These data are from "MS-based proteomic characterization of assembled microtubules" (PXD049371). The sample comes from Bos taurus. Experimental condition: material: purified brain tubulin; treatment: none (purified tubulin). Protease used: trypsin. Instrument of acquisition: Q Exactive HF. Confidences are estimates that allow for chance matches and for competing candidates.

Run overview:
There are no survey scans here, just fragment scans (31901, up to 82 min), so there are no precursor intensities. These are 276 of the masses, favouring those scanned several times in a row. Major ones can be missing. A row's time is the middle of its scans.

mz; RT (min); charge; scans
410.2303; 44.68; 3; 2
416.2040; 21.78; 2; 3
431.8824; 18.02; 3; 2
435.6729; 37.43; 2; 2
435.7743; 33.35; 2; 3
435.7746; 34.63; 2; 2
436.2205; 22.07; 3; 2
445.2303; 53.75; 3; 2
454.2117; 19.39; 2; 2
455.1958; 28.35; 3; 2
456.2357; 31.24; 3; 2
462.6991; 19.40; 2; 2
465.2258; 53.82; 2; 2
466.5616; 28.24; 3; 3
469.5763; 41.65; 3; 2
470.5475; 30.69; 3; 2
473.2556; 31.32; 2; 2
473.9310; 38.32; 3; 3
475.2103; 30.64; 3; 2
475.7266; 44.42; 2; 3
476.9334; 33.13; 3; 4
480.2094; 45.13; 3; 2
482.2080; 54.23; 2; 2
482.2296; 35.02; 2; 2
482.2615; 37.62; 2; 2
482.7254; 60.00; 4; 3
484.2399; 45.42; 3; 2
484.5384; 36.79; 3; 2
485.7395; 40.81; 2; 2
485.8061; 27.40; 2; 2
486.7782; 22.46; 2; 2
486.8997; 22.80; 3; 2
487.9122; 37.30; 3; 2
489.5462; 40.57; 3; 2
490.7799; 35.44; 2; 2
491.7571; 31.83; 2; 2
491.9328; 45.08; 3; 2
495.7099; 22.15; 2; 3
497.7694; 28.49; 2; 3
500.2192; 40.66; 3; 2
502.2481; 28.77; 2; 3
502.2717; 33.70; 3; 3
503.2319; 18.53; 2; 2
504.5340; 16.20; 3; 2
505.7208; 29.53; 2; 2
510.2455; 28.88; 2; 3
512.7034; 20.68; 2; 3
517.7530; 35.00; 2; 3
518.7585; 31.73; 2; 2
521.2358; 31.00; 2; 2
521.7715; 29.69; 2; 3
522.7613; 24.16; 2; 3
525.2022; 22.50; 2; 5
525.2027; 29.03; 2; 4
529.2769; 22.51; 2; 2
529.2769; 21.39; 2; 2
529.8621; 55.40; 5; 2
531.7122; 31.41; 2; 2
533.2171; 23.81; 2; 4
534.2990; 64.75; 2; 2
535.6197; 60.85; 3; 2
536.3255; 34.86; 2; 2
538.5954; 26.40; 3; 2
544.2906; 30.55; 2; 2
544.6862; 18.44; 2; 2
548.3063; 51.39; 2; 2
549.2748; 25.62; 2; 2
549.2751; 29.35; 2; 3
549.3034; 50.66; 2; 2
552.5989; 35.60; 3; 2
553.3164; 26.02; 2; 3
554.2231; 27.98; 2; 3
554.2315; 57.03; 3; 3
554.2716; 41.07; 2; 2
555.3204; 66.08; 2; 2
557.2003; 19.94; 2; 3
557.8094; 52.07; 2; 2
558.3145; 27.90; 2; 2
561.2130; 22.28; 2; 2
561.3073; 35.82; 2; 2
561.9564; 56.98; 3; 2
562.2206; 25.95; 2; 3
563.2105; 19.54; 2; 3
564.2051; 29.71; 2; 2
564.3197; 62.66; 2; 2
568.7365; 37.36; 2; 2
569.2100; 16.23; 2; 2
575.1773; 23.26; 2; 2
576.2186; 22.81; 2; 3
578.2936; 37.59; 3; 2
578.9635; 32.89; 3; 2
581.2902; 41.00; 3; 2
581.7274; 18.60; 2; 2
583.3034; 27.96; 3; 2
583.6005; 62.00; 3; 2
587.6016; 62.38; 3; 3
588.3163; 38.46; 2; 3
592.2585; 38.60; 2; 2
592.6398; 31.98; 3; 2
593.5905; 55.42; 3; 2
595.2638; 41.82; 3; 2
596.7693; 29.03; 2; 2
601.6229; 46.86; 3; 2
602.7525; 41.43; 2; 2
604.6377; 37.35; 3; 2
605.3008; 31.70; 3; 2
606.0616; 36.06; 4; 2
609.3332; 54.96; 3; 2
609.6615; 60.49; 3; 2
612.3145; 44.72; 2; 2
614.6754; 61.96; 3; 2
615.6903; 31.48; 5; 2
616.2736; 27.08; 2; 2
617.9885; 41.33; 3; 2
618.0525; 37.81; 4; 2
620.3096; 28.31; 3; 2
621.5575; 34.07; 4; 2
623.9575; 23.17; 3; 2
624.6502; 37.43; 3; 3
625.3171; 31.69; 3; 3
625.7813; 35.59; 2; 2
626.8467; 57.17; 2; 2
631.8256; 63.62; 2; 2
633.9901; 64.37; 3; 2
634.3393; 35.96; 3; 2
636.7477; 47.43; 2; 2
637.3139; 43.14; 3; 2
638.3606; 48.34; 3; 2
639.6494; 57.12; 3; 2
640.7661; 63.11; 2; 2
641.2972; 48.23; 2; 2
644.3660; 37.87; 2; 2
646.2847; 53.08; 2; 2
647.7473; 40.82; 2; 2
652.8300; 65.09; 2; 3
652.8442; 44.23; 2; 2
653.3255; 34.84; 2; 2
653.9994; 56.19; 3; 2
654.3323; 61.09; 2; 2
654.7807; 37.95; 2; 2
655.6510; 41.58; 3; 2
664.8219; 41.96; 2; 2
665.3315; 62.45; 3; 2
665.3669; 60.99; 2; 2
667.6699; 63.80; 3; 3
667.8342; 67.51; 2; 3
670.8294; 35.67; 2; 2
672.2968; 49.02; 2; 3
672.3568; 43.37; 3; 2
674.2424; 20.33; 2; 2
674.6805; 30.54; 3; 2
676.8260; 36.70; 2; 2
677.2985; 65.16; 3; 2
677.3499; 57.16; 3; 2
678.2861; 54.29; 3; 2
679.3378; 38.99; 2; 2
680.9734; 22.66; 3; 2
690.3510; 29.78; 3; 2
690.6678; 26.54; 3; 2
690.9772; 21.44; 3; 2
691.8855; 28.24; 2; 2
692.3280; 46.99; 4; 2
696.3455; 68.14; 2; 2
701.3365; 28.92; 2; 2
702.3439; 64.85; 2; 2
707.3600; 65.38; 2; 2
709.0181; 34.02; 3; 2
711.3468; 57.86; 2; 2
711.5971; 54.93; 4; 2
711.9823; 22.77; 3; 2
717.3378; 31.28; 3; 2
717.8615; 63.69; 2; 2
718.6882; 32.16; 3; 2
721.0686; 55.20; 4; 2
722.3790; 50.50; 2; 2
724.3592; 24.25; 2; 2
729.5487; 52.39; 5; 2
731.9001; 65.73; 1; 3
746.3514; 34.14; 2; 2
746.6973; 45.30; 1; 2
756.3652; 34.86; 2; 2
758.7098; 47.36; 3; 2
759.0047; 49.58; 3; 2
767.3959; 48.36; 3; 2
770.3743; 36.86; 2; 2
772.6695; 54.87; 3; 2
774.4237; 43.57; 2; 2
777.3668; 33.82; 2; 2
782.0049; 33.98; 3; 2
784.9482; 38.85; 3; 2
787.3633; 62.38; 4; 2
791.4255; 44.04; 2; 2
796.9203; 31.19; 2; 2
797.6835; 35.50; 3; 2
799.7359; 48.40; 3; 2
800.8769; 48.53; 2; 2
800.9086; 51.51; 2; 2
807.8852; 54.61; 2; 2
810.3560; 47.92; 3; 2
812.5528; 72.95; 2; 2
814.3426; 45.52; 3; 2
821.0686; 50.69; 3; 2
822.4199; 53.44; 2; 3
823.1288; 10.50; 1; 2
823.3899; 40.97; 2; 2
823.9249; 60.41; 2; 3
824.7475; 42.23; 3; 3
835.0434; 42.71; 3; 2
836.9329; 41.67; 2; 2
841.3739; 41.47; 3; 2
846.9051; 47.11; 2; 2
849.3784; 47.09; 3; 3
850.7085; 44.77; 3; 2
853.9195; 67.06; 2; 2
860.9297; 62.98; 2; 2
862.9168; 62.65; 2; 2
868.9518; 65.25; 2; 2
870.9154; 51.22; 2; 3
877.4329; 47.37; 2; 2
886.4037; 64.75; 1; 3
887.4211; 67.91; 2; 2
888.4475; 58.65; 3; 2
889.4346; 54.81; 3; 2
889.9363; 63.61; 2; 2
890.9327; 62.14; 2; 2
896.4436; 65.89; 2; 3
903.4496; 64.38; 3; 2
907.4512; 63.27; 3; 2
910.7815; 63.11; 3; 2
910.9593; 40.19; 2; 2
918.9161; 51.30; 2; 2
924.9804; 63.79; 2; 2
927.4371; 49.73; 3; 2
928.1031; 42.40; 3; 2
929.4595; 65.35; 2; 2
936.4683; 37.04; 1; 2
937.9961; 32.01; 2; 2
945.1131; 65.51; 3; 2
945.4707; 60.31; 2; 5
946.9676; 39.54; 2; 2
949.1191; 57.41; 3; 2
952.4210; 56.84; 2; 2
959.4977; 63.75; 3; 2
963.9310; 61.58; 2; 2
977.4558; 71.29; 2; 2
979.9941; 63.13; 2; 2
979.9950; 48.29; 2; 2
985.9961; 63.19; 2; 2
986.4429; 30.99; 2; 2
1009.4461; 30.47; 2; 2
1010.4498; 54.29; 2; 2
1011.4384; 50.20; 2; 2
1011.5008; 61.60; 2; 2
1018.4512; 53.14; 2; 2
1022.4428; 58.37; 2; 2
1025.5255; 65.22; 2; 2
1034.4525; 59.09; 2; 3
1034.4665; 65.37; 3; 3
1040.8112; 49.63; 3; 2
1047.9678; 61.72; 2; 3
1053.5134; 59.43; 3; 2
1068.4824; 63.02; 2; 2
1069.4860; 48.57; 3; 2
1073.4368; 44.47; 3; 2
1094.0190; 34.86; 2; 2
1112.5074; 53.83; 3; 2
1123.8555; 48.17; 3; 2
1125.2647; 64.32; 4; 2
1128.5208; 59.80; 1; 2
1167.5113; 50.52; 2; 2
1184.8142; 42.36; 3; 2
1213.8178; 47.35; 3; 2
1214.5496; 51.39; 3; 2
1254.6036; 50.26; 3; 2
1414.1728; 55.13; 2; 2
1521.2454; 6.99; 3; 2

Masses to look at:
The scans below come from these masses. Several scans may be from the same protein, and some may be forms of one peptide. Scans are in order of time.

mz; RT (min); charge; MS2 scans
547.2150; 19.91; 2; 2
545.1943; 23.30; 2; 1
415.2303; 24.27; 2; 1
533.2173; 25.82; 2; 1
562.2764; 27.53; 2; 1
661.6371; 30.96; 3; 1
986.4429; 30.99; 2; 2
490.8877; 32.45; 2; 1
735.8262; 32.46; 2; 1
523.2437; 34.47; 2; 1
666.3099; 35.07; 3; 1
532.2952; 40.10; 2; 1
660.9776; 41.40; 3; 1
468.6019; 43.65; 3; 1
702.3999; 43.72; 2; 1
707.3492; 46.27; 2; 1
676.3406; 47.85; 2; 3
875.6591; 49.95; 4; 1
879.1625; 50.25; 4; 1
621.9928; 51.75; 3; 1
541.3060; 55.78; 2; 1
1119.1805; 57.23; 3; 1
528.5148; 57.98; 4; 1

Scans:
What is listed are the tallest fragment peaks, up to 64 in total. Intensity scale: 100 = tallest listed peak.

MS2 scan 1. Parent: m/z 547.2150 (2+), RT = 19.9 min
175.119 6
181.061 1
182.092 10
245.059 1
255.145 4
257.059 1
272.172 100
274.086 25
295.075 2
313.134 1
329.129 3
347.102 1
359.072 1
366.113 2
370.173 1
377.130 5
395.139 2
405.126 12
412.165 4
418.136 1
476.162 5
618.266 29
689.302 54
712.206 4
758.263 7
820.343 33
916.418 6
Explained peaks:
175.119  y1+ +R
272.172  y2+ +P
618.266  y5+ +AC(+57.02)D
689.302  y6+ +A
820.343  y7+ +M
274.086  b2+ +(+27.99)-NM
405.126  b3+ +M
476.162  b4+ +A
255.145  y2-NH3+
370.173  y3-NH3+
257.059  b2-NH3+
377.130  a3+
347.102  internal AC(+57.02)D
418.136  internal AAC(+57.02)D
Proposed sequence: (+27.99)-NMMAAC(+57.02)DPR (confidence 85%); or none of these (confidence 15%)
From: Tubulin beta-2B chain (TUBB2B, Q6B856) (or a close relative)

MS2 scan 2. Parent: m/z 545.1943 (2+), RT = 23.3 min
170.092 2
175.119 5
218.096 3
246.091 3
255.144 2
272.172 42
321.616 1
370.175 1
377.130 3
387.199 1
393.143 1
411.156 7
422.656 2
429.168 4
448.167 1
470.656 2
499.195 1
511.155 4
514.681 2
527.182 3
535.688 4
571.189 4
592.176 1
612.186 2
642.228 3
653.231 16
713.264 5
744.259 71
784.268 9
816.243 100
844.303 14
Explained peaks:
175.119  y1+ +R
272.172  y2+ +P
411.156  y3+ +D(+23.96)
571.189  y4+ +C(+57.02)
642.228  y5+ +A
321.616  y5++
713.264  y6+ +A
844.303  y7+ +M
422.656  y7++
246.091  b2+ +NM
377.130  b3+ +M
448.167  b4+ +A
255.144  y2-NH3+
393.143  y3-H2O+
218.096  a2+
Proposed sequence: NMMAAC(+57.02)DPR + an aluminium ion in place of three protons (+23.958 Da) (site open) (confidence 90%)
From: Tubulin beta-2B chain (TUBB2B, Q6B856) (or a close relative)

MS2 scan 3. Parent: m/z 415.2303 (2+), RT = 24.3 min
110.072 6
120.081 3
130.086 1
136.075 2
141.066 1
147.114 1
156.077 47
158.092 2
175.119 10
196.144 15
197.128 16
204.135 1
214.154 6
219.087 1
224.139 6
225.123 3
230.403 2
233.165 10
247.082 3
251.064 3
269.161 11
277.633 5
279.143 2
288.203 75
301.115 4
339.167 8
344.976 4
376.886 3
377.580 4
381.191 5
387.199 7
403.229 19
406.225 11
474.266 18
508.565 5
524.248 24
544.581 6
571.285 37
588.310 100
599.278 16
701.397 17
Explained peaks:
175.119  y1+ +R
288.203  y2+ +L
403.229  y3+ +D
474.266  y4+ +A
588.310  y5+ +N
701.397  y6+ +L
158.092  y1-NH3+
571.285  y5-NH3+
224.139  b2-H2O+
225.123  b2-NH3+
339.167  b3-NH3+
524.248  b5-H2O+
214.154  a2+
406.225  precursor-H2O++
301.115  internal NAD
Proposed sequence: QLNADLR (confidence 99%)
From: Tubulin beta-2B chain (TUBB2B, Q6B856) (or a close relative)

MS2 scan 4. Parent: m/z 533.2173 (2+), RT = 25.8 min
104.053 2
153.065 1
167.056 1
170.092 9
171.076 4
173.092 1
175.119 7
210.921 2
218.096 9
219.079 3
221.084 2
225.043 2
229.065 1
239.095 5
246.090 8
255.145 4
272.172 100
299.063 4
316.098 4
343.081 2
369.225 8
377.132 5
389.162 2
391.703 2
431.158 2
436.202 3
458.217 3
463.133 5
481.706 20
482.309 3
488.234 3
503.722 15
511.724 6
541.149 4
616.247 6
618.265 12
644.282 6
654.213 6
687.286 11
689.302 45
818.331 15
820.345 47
Compared with scan 2, the neutral mass is about 23.95 Da lighter. The peaks in common include that scan's b2+, b3+, y1+ and y2+. Shifted by that mass: scan 2's y5+ to 618.265, y6+ to 689.302, y7+ to 820.345.
Explained peaks:
175.119  y1+ +R
272.172  y2+ +P
618.265  y5+ +AC(+57.02)D
689.302  y6+ +A
820.345  y7+ +M
246.090  b2+ +NM
377.132  b3+ +M
255.145  y2-NH3+
229.065  b2-NH3+
218.096  a2+
104.053  imm M
Proposed sequence: NMMAAC(+57.02)DPR (confidence 99%)
From: Tubulin beta-2B chain (TUBB2B, Q6B856) (or a close relative)

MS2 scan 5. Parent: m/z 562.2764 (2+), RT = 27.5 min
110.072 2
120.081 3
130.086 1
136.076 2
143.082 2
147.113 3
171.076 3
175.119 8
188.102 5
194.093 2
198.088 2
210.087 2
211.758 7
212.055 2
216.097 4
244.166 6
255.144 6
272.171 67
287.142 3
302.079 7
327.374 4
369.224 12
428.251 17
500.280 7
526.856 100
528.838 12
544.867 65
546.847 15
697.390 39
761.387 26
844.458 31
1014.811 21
Explained peaks:
147.113  y1+ +K
244.166  y2+ +P
428.251  y4+ +PS
761.387  y7+ +SVM(+15.99)
216.097  b2+ +NT
130.086  y1-NH3+
697.390  y7-CH4SO+
844.458  y8-CH4SO+
198.088  b2-H2O+
188.102  a2+
120.081  imm F
Proposed sequence: NTFSVM(+15.99)PSPK (confidence 85%); or none of these (confidence 15%)
From: Tubulin beta-2B chain (TUBB2B, Q6B856) (or a close relative)

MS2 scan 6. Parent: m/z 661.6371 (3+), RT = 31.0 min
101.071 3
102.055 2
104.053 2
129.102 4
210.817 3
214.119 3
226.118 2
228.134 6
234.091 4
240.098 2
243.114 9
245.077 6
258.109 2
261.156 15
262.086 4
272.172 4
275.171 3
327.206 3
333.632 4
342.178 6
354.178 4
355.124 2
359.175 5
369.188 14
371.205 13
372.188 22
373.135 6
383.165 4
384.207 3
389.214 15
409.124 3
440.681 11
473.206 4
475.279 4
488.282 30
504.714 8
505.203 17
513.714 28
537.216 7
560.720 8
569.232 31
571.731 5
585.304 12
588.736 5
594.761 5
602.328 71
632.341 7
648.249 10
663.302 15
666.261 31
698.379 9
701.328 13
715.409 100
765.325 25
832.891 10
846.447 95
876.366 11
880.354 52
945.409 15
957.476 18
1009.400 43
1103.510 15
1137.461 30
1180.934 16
Explained peaks:
261.156  y2+ +NK
389.214  y3+ +Q
488.282  y4+ +V
602.328  y5+ +N
715.409  y6+ +L
846.447  y7+ +M
262.086  b2+ +(+43.01)-MS
409.124  b3+ +M(+15.99)
537.216  b4+ +K
666.261  b5+ +E
333.632  b5++
765.325  b6+ +V
383.165  b6++
880.354  b7+ +D
440.681  b7++
1009.400  b8+ +E
505.203  b8++
1137.461  b9+ +Q
569.232  b9++
129.102  y1-H2O+
371.205  y3-H2O+
372.188  y3-NH3+
585.304  y5-NH3+
698.379  y6-NH3+
957.476  y8-NH3+
648.249  b5-H2O+
701.328  b6-CH4SO+
560.720  b9-NH3++
234.091  a2+
214.119  internal NV
228.134  internal LN
240.098  internal EQ-H2O
245.077  internal DE
258.109  internal EQ
342.178  internal NVQ
355.124  internal DEQ-H2O
359.175  internal MLN
373.135  internal DEQ
101.071  imm Q
102.055  imm E
104.053  imm M
Proposed sequence: (+43.01)-MSM(+15.99)KEVDEQMLNVQNK (confidence 55%); or none of these (confidence 45%)
From: Tubulin beta-2B chain (TUBB2B, Q6B856) (or a close relative), if the peptide is right

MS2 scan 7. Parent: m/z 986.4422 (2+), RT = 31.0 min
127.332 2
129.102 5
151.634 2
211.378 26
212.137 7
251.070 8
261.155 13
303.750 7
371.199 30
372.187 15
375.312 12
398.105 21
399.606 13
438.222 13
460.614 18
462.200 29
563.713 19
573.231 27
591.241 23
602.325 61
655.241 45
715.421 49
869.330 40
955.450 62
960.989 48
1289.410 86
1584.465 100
Explained peaks:
261.155  y2+ +NK
602.325  y5+ +NVQ
251.070  b2+ +M(+31.99)S
398.105  b3+ +M(+15.99)
655.241  b5+ +KE
869.330  b7+ +VD
129.102  y1-H2O+
372.187  y3-NH3+
462.200  b4-CH4SO+
591.241  b5-CH4SO+
Proposed sequence: M(+31.99)SM(+15.99)KEVDEQMLNVQNK (confidence 90%)
From: Tubulin beta-2B chain (TUBB2B, Q6B856) (or a close relative)

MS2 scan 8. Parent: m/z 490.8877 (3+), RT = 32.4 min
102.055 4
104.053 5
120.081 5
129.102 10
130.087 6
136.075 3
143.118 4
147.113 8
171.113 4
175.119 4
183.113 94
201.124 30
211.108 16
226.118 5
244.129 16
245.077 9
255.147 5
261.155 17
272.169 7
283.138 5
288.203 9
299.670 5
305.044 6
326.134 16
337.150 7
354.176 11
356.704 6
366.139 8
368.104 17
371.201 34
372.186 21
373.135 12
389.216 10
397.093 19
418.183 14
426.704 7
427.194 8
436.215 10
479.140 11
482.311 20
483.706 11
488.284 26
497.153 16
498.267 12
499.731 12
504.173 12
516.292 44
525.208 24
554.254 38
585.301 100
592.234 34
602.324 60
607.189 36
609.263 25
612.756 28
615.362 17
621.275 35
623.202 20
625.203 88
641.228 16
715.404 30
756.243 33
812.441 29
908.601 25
Against scan 7, the neutral mass is about 501.23 Da lighter. Recurring here: that scan's y2+ and y5+. Shifted by that mass: that scan's b7+ to 368.104 (b3+ here).
Explained peaks:
147.113  y1+ +K
261.155  y2+ +N
389.216  y3+ +Q
488.284  y4+ +V
602.324  y5+ +N
715.404  y6+ +L
368.104  b3+ +E(+23.96)VD
497.153  b4+ +E
625.203  b5+ +Q
756.243  b6+ +M
129.102  y1-H2O+
130.087  y1-NH3+
244.129  y2-NH3+
371.201  y3-H2O+
372.186  y3-NH3+
585.301  y5-NH3+
479.140  b4-H2O+
607.189  b5-H2O+
373.135  internal DEQ
504.173  internal DEQM
102.055  imm E
104.053  imm M
Proposed sequence: EVDEQMLNVQNK, carrying an aluminium ion in place of three protons (+23.958 Da) at an undetermined site (confidence 90%)
From: Tubulin beta-2B chain (TUBB2B, Q6B856) (or a close relative)

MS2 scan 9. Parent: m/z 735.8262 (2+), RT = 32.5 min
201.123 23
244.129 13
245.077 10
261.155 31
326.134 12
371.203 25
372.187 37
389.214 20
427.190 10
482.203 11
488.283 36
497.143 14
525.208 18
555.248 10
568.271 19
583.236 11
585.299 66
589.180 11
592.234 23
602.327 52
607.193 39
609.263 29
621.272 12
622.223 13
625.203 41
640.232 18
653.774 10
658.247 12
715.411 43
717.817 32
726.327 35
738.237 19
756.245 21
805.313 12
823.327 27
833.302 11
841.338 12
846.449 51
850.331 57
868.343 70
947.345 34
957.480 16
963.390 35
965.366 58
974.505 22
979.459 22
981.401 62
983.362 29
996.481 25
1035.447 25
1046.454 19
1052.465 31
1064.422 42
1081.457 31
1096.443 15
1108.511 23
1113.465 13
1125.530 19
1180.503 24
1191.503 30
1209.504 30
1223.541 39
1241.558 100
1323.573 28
Same neutral mass as scan 8, at another charge and at about the same time. A modification may sit on another residue here, which would move the fragments between the two sites. The peaks in common include that scan's b4+, b5+, b6+, y2+, y3+, y4+, y5+ and y6+.
Explained peaks:
261.155  y2+ +NK
389.214  y3+ +Q
488.283  y4+ +V
602.327  y5+ +N
715.411  y6+ +L
846.449  y7+ +M
974.505  y8+ +Q
497.143  b4+
625.203  b5+ +Q
756.245  b6+ +M
983.362  b8+ +LN
244.129  y2-NH3+
371.203  y3-H2O+
372.187  y3-NH3+
585.299  y5-NH3+
957.480  y8-NH3+
607.193  b5-H2O+
738.237  b6-H2O+
965.366  b8-H2O+
1064.422  b9-H2O+
201.123  a2+
Proposed sequence: EVDEQMLNVQNK with an aluminium ion in place of three protons (+23.958 Da); the site is not settled (confidence 90%)
From: Tubulin beta-2B chain (TUBB2B, Q6B856) (or a close relative)

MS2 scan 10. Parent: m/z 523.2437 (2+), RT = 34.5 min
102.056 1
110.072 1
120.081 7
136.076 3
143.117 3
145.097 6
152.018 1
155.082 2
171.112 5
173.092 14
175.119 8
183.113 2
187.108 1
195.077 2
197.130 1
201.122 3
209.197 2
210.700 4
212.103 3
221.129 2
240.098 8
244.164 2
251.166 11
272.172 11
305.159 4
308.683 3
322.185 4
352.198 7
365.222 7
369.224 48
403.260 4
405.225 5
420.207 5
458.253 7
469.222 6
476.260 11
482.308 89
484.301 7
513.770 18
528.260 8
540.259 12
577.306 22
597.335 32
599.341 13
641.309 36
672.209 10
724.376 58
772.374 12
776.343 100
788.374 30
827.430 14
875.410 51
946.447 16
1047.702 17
Explained peaks:
175.119  y1+ +R
322.185  y2+ +F
469.222  y3+ +M(+15.99)
540.259  y4+ +A
641.309  y5+ +T
788.374  y6+ +F
305.159  y2-NH3+
405.225  y3-CH4SO+
476.260  y4-CH4SO+
577.306  y5-CH4SO+
724.376  y6-CH4SO+
240.098  b2-H2O+
102.056  a1+
120.081  imm F
Proposed sequence: EQFTAM(+15.99)FR (confidence 99%)
From: Tubulin beta-2B chain (TUBB2B, Q6B856) (or a close relative)

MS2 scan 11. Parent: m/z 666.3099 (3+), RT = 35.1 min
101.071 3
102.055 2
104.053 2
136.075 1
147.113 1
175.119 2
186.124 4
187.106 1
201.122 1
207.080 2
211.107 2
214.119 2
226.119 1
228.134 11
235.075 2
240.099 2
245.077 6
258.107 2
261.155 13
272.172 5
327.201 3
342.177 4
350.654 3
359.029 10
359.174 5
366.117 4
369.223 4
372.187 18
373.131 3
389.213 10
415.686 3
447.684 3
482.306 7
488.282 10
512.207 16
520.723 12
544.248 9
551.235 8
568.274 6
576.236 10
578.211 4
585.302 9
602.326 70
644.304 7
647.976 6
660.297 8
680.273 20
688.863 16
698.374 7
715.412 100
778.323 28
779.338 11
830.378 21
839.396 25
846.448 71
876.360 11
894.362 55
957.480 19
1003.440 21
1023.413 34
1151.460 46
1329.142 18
Relative to scan 7, this peptide measures about 25.04 Da heavier. The peaks in common include scan 7's y2+ and y5+. Shifted by that mass: scan 7's b5+ to 680.273, b7+ to 894.362.
Explained peaks:
147.113  y1+ +K
261.155  y2+ +N
389.213  y3+ +Q
488.282  y4+ +V
602.326  y5+ +N
715.412  y6+ +L
846.448  y7+ +M
235.075  b2+ +M(+15.99)S
366.117  b3+ +M
551.235  b4+ +K(+57.02)
680.273  b5+ +E
779.338  b6+ +V
894.362  b7+ +D
447.684  b7++
1023.413  b8+ +E
512.207  b8++
1151.460  b9+ +Q
576.236  b9++
372.187  y3-NH3+
585.302  y5-NH3+
698.374  y6-NH3+
957.480  y8-NH3+
876.360  b7-H2O+
207.080  a2+
660.297  precursor-H2O+++
186.124  internal NV-CO
214.119  internal NV
228.134  internal LN
240.099  internal EQ-H2O
245.077  internal DE
258.107  internal EQ
327.201  internal LNV
342.177  internal NVQ
359.174  internal MLN
101.071  imm Q
102.055  imm E
104.053  imm M
Proposed sequence: M(+15.99)SMK(+57.02)EVDEQMLNVQNK (confidence 55%); or M(+15.99)SMKE(+57.02)VDEQMLNVQNK (confidence 10%); or none of these (confidence 35%)
Too few site-determining ions to place the modification firmly.
From: Tubulin beta-2B chain (TUBB2B, Q6B856) (or a close relative), if the peptide is right

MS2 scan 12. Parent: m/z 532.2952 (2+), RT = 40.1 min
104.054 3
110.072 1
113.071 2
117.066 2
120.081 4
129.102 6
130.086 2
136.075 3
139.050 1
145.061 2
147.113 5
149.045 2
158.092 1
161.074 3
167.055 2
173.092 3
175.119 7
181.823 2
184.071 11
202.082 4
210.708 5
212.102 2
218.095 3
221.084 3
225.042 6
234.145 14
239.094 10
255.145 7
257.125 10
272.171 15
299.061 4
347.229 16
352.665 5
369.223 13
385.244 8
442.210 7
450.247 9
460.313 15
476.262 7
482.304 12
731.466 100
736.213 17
Explained peaks:
147.113  y1+ +K
234.145  y2+ +S
347.229  y3+ +I
460.313  y4+ +L
731.466  y7+ +GTL
145.061  b2+ +GS
202.082  b3+ +G
129.102  y1-H2O+
130.086  y1-NH3+
184.071  b3-H2O+
117.066  a2+
385.244  internal GTLL
104.054  imm M
Proposed sequence: GSGMGTLLISK (confidence 99%)
From: Tubulin beta-2B chain (TUBB2B, Q6B856) (or a close relative)

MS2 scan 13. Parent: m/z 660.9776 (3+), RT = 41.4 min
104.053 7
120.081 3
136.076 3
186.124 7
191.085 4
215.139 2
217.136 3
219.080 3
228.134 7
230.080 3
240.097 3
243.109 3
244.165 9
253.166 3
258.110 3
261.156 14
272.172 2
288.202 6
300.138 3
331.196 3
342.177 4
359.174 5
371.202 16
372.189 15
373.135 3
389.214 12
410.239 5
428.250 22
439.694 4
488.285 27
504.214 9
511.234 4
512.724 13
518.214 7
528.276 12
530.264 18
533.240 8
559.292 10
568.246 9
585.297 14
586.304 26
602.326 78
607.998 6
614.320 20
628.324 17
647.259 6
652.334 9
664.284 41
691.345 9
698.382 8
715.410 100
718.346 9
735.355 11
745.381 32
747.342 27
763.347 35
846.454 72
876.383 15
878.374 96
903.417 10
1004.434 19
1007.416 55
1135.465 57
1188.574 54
Explained peaks:
261.156  y2+ +NK
389.214  y3+ +Q
488.285  y4+ +V
602.326  y5+ +N
715.410  y6+ +L
846.454  y7+ +M
219.080  b2+ +MS
664.284  b5+ +MK(+57.02)E
763.347  b6+ +V
878.374  b7+ +D
439.694  b7++
1007.416  b8+ +E
504.214  b8++
1135.465  b9+ +Q
568.246  b9++
371.202  y3-H2O+
372.189  y3-NH3+
585.297  y5-NH3+
698.382  y6-NH3+
518.214  b4-NH3+
647.259  b5-NH3+
191.085  a2+
735.355  a6+
228.134  internal LN
240.097  internal EQ-H2O
243.109  internal QN
258.110  internal EQ
342.177  internal NVQ
359.174  internal MLN
373.135  internal DEQ
533.240  internal SMK(+57.02)E
104.053  imm M
Proposed sequence: MSMK(+57.02)EVDEQMLNVQNK (confidence 40%); or MSMKE(+57.02)VDEQMLNVQNK (confidence 20%); or MSM(+57.02)KEVDEQMLNVQNK (confidence 15%); or none of these (confidence 25%)
Too few site-determining ions to place the modification firmly.
From: Tubulin beta-2B chain (TUBB2B, Q6B856) (or a close relative), if the peptide is right

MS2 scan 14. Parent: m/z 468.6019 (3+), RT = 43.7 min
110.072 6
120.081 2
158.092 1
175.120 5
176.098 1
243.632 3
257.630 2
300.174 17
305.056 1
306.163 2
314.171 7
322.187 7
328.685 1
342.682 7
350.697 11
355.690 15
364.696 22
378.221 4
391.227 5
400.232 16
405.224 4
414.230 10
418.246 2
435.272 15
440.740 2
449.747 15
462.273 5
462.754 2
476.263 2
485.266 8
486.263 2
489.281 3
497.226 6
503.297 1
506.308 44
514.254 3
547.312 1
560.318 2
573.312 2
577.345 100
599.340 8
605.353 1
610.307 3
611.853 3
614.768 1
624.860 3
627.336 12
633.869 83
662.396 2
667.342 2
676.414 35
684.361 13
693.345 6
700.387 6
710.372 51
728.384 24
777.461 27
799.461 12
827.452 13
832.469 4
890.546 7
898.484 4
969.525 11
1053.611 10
Explained peaks:
175.120  y1+ +R
322.187  y2+ +F
435.272  y3+ +I
506.308  y4+ +A
577.345  y5+ +A
676.414  y6+ +V
777.461  y7+ +T
890.546  y8+ +L
1053.611  y9+ +Y
605.353  y10++ +R
633.869  y11++ +G
176.098  b3++ +HGR
514.254  b4+ +Y
257.630  b4++
627.336  b5+ +L
314.171  b5++
728.384  b6+ +T
364.696  b6++
827.452  b7+ +V
414.230  b7++
898.484  b8+ +A
449.747  b8++
969.525  b9+ +A
485.266  b9++
158.092  y1-NH3+
418.246  y3-NH3+
489.281  y4-NH3+
560.318  y5-NH3+
624.860  y11-H2O++
497.226  b4-NH3+
610.307  b5-NH3+
710.372  b6-H2O+
355.690  b6-H2O++
405.224  b7-H2O++
440.740  b8-H2O++
476.263  b9-H2O++
599.340  a5+
700.387  a6+
799.461  a7+
110.072  imm H
120.081  imm F
Proposed sequence: HGRYLTVAAIFR (confidence 99%)
From: Tubulin beta-2B chain (TUBB2B, Q6B856)

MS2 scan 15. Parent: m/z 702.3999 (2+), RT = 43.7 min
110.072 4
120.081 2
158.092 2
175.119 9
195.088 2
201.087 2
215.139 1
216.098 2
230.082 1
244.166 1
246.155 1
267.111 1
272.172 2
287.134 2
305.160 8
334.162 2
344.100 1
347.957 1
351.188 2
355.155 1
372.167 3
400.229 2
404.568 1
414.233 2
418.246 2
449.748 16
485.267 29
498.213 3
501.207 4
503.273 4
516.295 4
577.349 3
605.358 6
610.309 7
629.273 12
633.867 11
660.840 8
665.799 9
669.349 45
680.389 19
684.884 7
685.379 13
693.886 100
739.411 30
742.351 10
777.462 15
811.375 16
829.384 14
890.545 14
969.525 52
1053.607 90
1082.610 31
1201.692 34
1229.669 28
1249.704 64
The same neutral mass as scan 14, in a different charge state and at about the same time. Recurring here: scan 14's b9++, y1+, y5+, y7+, y8+, y9+, y10++ and y11++.
Explained peaks:
175.119  y1+ +R
577.349  y5+
777.462  y7+ +TV
890.545  y8+ +L
1053.607  y9+ +Y
605.358  y10++ +R
633.867  y11++ +G
195.088  b2+ +HG
351.188  b3+ +R
414.233  b7++
449.748  b8++ +A
969.525  b9+ +A
485.267  b9++
1082.610  b10+ +I
1229.669  b11+ +F
158.092  y1-NH3+
305.160  y2-NH3+
418.246  y3-NH3+
1249.704  y11-NH3+
334.162  b3-NH3+
610.309  b5-NH3+
693.886  precursor-NH3++
215.139  internal LT
110.072  imm H
120.081  imm F
Proposed sequence: HGRYLTVAAIFR (confidence 99%)
From: Tubulin beta-2B chain (TUBB2B, Q6B856)

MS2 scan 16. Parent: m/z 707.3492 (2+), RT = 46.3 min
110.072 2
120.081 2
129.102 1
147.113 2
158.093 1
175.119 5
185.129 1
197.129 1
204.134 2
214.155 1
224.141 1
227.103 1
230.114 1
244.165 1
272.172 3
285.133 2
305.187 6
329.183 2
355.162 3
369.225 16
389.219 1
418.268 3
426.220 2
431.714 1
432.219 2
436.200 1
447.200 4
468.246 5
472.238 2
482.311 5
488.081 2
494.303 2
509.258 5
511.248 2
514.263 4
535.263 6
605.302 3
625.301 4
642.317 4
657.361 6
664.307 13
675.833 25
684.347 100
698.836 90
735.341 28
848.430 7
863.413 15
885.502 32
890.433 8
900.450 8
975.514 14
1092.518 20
Explained peaks:
175.119  y1+ +R
625.301  y5+
900.450  y7+ +QF
514.263  b4+
642.317  b5+ +Q
890.433  b7+ +FT
1092.518  b9+ +AM
158.093  y1-NH3+
436.200  y3-NH3+
472.238  b8-H2O++
698.836  precursor-NH3++
120.081  imm F
Proposed sequence: RIS(+27.99)EQFTAMFR (confidence 50%); or (+27.99)-RISEQFTAMFR (confidence 35%); or none of these (confidence 15%)
Too few site-determining ions to place the modification firmly.
From: Tubulin beta-2B chain (TUBB2B, Q6B856) (or a close relative)

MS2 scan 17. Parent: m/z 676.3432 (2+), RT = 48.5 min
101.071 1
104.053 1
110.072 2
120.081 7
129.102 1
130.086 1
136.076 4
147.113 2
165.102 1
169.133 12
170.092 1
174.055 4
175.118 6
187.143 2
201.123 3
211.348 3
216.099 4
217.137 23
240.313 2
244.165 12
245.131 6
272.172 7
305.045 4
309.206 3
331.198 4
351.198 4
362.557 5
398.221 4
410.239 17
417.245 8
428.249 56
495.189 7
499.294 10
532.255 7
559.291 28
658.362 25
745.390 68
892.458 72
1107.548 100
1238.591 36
Compared with scan 5, this peptide measures about 228.13 Da heavier. Shared peaks include scan 5's y1+, y2+ and y4+.
Explained peaks:
147.113  y1+ +K
244.165  y2+ +P
331.198  y3+ +S
428.249  y4+ +P
559.291  y5+ +M
658.362  y6+ +V
745.390  y7+ +S
892.458  y8+ +F
1107.548  y10+ +NT
1238.591  y11+ +M
245.131  b2+ +IM
129.102  y1-H2O+
130.086  y1-NH3+
410.239  y4-H2O+
217.137  a2+
216.099  internal NT
104.053  imm M
120.081  imm F
Proposed sequence: IMNTFSVMPSPK (confidence 99%)
From: Tubulin beta-2B chain (TUBB2B, Q6B856) (or a close relative)

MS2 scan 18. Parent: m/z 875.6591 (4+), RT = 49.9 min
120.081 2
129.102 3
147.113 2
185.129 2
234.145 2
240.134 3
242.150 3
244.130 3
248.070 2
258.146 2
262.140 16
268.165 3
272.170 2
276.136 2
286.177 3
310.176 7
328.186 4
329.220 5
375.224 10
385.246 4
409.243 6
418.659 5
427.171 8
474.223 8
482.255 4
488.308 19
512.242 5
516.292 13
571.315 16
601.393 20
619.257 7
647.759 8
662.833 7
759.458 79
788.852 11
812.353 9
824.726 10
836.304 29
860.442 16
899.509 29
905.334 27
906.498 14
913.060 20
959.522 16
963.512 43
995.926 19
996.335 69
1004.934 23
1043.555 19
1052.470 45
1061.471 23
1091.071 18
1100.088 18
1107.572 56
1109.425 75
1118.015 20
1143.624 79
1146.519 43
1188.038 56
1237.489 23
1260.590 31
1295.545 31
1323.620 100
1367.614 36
Explained peaks:
147.113  y1+ +K
262.140  y2+ +S(+27.99)
375.224  y3+ +I
488.308  y4+ +L
601.393  y5+ +L
759.458  y7+ +GT
906.498  y8+ +M(+15.99)
963.512  y9+ +G
482.255  y9++
1107.572  y11+ +GS
1052.470  y30+++
258.146  b2+ +KE
474.223  b4+ +SE
836.304  b7+ +SC(+57.02)D
418.659  b7++
996.335  b8+ +C(+57.02)
1109.425  b9+ +L
1237.489  b10+ +Q
647.759  b11++ +G
1118.015  b20++
1146.519  b21++ +G
129.102  y1-H2O+
244.130  y2-H2O+
240.134  b2-H2O+
995.926  b17-NH3++
1188.038  b22-H2O++
242.150  internal LQ
248.070  internal SC(+57.02)
276.136  internal FQ
385.246  internal GTLL
120.081  imm F
Proposed sequence: KESESC(+57.02)DC(+57.02)LQGFQLTHSLGGGTGSGM(+15.99)GTLLIS(+27.99)K (confidence 90%)
From: Tubulin beta-2B chain (TUBB2B, Q6B856)

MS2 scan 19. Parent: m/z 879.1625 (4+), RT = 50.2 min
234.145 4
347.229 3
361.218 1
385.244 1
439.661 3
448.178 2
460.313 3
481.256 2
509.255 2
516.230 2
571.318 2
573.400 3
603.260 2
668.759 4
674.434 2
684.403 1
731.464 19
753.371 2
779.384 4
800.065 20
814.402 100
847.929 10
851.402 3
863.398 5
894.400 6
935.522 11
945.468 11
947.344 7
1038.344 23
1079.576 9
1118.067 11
Explained peaks:
234.145  y2+ +SK
347.229  y3+ +I
460.313  y4+ +L
573.400  y5+ +L
731.464  y7+ +GT
935.522  y9+ +GM(+15.99)
1079.576  y11+ +GS
1118.067  y23++
516.230  b4+
603.260  b5+ +S
439.661  b7++ +C(+57.02)D
1038.344  b8+ +C(+57.02)
668.759  b11++ +LQG
385.244  internal GTLL
Proposed sequence: (+42.01)-KESESC(+57.02)DC(+57.02)LQGFQLTHSLGGGTGSGM(+15.99)GTLLISK (confidence 40%); or none of these (confidence 60%)
From: Tubulin beta-2B chain (TUBB2B, Q6B856), if the peptide is right

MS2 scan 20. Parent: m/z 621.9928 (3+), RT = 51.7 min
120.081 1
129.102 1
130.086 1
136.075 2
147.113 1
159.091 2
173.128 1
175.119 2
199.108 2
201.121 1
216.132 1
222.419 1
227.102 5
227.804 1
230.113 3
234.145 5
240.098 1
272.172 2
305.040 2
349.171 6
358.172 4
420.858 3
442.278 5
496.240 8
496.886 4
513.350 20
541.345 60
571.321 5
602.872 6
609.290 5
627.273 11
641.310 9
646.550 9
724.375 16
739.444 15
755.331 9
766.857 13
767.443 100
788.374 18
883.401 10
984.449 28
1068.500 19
Explained peaks:
147.113  y1+ +K
234.145  y2+ +S
349.171  y3+ +D
496.240  y4+ +F
627.273  y5+ +M
755.331  y6+ +Q
883.401  y7+ +Q
984.449  y8+ +T
442.278  b4+
541.345  b5+ +V
767.443  b7+ +PE
129.102  y1-H2O+
130.086  y1-NH3+
216.132  y2-H2O+
513.350  a5+
739.444  a7+
199.108  internal PE-CO
227.102  internal PE
230.113  internal TQ
358.172  internal TQQ
120.081  imm F
Proposed sequence: RALTVPELTQQMFDSK (confidence 99%)
From: Tubulin beta-2B chain (TUBB2B, Q6B856)

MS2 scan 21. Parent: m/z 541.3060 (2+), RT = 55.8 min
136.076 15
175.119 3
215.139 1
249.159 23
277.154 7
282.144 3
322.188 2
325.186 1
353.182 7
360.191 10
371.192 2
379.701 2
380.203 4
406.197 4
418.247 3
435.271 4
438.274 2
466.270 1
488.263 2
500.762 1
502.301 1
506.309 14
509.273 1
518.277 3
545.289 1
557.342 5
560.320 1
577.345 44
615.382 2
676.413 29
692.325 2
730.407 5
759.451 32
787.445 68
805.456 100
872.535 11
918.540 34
Relative to scan 14, this peptide measures about 322.19 Da lighter. Recurring here: scan 14's y1+, y2+, y3+, y4+, y5+ and y6+. Shifted by that mass: that scan's b6+ to 406.197 (b3+ here).
Explained peaks:
175.119  y1+ +R
322.188  y2+ +F
435.271  y3+ +I
506.309  y4+ +A
577.345  y5+ +A
676.413  y6+ +V
805.456  y7+ +T(+27.99)
918.540  y8+ +L
277.154  b2+ +YL
406.197  b3+ +T(+27.99)
418.247  y3-NH3+
560.320  y5-NH3+
787.445  y7-H2O+
249.159  a2+
371.192  internal T(+27.99)VAA
136.076  imm Y
Proposed sequence: YLT(+27.99)VAAIFR (confidence 90%)
From: Tubulin beta-2B chain (TUBB2B, Q6B856)

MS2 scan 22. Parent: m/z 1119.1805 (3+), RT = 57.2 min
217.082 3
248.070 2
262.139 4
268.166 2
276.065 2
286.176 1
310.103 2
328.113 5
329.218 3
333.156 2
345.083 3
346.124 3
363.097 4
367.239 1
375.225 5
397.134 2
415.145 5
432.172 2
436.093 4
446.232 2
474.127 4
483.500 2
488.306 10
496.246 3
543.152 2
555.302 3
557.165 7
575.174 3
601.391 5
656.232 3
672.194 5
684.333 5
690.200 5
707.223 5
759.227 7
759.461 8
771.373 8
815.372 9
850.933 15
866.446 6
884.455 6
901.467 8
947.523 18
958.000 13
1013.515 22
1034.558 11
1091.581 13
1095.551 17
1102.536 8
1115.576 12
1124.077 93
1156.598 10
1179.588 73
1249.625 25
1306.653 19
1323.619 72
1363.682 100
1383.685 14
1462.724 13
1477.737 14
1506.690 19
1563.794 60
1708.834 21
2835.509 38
Against scan 18, this peptide measures about 144.09 Da lighter. Shared peaks include that scan's y2+, y3+, y4+, y5+ and y7+.
Explained peaks:
262.139  y2+ +S(+27.99)K
375.225  y3+ +I
488.306  y4+ +L
601.391  y5+ +L
759.461  y7+ +GT
947.523  y9+ +GM
1034.558  y10+ +S
1091.581  y11+ +G
1249.625  y13+ +GT
1306.653  y14+ +G
1363.682  y15+ +G
1563.794  y17+ +SL
850.933  y18++ +H
901.467  y19++ +T
958.000  y20++ +L
1095.551  y22++ +FQ
1124.077  y23++ +G
217.082  b2+ +ES
346.124  b3+ +E
1013.515  y21-NH3++
1115.576  y23-NH3++
1179.588  y24-NH3++
328.113  b3-H2O+
415.145  b4-H2O+
575.174  b5-H2O+
690.200  b6-H2O+
248.070  internal SC(+57.02)
276.065  internal C(+57.02)D
333.156  internal QGF
345.083  internal SC(+57.02)D-H2O
363.097  internal SC(+57.02)D
436.093  internal C(+57.02)DC(+57.02)
Proposed sequence: ESESC(+57.02)DC(+57.02)LQGFQLTHSLGGGTGSGMGTLLIS(+27.99)K (confidence 90%)
From: Tubulin beta-2B chain (TUBB2B, Q6B856)

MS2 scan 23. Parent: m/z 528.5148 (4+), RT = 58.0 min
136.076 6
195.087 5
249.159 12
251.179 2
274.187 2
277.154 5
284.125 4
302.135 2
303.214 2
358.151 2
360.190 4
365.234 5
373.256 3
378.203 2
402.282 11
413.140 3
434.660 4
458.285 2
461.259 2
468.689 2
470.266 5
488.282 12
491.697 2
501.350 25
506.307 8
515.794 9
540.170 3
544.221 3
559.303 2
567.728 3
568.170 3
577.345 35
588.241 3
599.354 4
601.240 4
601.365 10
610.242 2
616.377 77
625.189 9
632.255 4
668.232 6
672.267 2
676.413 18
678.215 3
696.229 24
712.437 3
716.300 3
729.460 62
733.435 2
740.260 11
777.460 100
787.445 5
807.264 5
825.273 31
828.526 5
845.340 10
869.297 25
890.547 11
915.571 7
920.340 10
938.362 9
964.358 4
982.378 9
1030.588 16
Explained peaks:
303.214  y2+ +RK
402.282  y3+ +V
501.350  y4+ +V
251.179  y4++
616.377  y5+ +D
729.460  y6+ +L
365.234  y6++
828.526  y7+ +V
458.285  y8++ +S
1030.588  y9+ +D
515.794  y9++
195.087  b2+ +GH
358.151  b3+ +Y
740.260  b7+
869.297  b8+ +E
982.378  b9+ +L
491.697  b9++
599.354  y5-NH3+
712.437  y6-NH3+
284.125  internal VDS-H2O
302.135  internal VDS
136.076  imm Y
Proposed sequence: GHYTEGAELVDSVLDVVRK with an aluminium ion in place of three protons (+23.958 Da) (unlocalised) (confidence 90%)
From: Tubulin beta-2B chain (TUBB2B, Q6B856) (or a close relative)

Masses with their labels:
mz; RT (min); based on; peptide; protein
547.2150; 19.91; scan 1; (+27.99)-NMMAAC(+57.02)DPR; TUBB2B (or a close relative)
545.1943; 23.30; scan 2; NMMAAC(+57.02)DPR + an aluminium ion in place of three protons (+23.958 Da) (site open); TUBB2B (or a close relative)
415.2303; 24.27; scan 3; QLNADLR; TUBB2B (or a close relative)
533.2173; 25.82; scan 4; NMMAAC(+57.02)DPR; TUBB2B (or a close relative)
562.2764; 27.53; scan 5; NTFSVM(+15.99)PSPK; TUBB2B (or a close relative)
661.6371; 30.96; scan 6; (+43.01)-MSM(+15.99)KEVDEQMLNVQNK (uncertain); TUBB2B (or a close relative), if the peptide is right
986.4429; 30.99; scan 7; M(+31.99)SM(+15.99)KEVDEQMLNVQNK; TUBB2B (or a close relative)
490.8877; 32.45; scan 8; EVDEQMLNVQNK with an aluminium ion in place of three protons (+23.958 Da) (unlocalised); TUBB2B (or a close relative)
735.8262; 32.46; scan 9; EVDEQMLNVQNK, carrying an aluminium ion in place of three protons (+23.958 Da) at an undetermined site; TUBB2B (or a close relative)
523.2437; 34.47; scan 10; EQFTAM(+15.99)FR; TUBB2B (or a close relative)
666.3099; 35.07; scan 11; M(+15.99)SMK(+57.02)EVDEQMLNVQNK (uncertain); TUBB2B (or a close relative), if the peptide is right
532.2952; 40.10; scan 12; GSGMGTLLISK; TUBB2B (or a close relative)
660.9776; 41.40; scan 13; MSMK(+57.02)EVDEQMLNVQNK (only a guess); TUBB2B (or a close relative), if the peptide is right
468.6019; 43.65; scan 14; HGRYLTVAAIFR; TUBB2B
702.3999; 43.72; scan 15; HGRYLTVAAIFR; TUBB2B
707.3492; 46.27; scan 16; RIS(+27.99)EQFTAMFR (site uncertain); TUBB2B (or a close relative)
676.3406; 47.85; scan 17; IMNTFSVMPSPK; TUBB2B (or a close relative)
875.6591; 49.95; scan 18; KESESC(+57.02)DC(+57.02)LQGFQLTHSLGGGTGSGM(+15.99)GTLLIS(+27.99)K; TUBB2B
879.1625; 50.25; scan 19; (+42.01)-KESESC(+57.02)DC(+57.02)LQGFQLTHSLGGGTGSGM(+15.99)GTLLISK (only a guess); TUBB2B, if the peptide is right
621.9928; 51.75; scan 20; RALTVPELTQQMFDSK; TUBB2B
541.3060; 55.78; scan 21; YLT(+27.99)VAAIFR; TUBB2B
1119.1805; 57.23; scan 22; ESESC(+57.02)DC(+57.02)LQGFQLTHSLGGGTGSGMGTLLIS(+27.99)K; TUBB2B
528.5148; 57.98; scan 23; GHYTEGAELVDSVLDVVRK + an aluminium ion in place of three protons (+23.958 Da) (site open); TUBB2B (or a close relative)

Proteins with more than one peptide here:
- Scans 1, 2, 3, 4, 5, 7, 8, 9, 10, 12, 14, 15, 16, 17, 18, 20, 21, 22 and 23: 15 peptides of Tubulin beta-2B chain (TUBB2B, Q6B856). These scans cover residues 104-154, 163-174, 245-251, 282-318, 321-336 and 380-390 of its 445 residues. 10 of the peptides could also come from a close relative. Scans 6, 11, 13 and 19 may belong here too.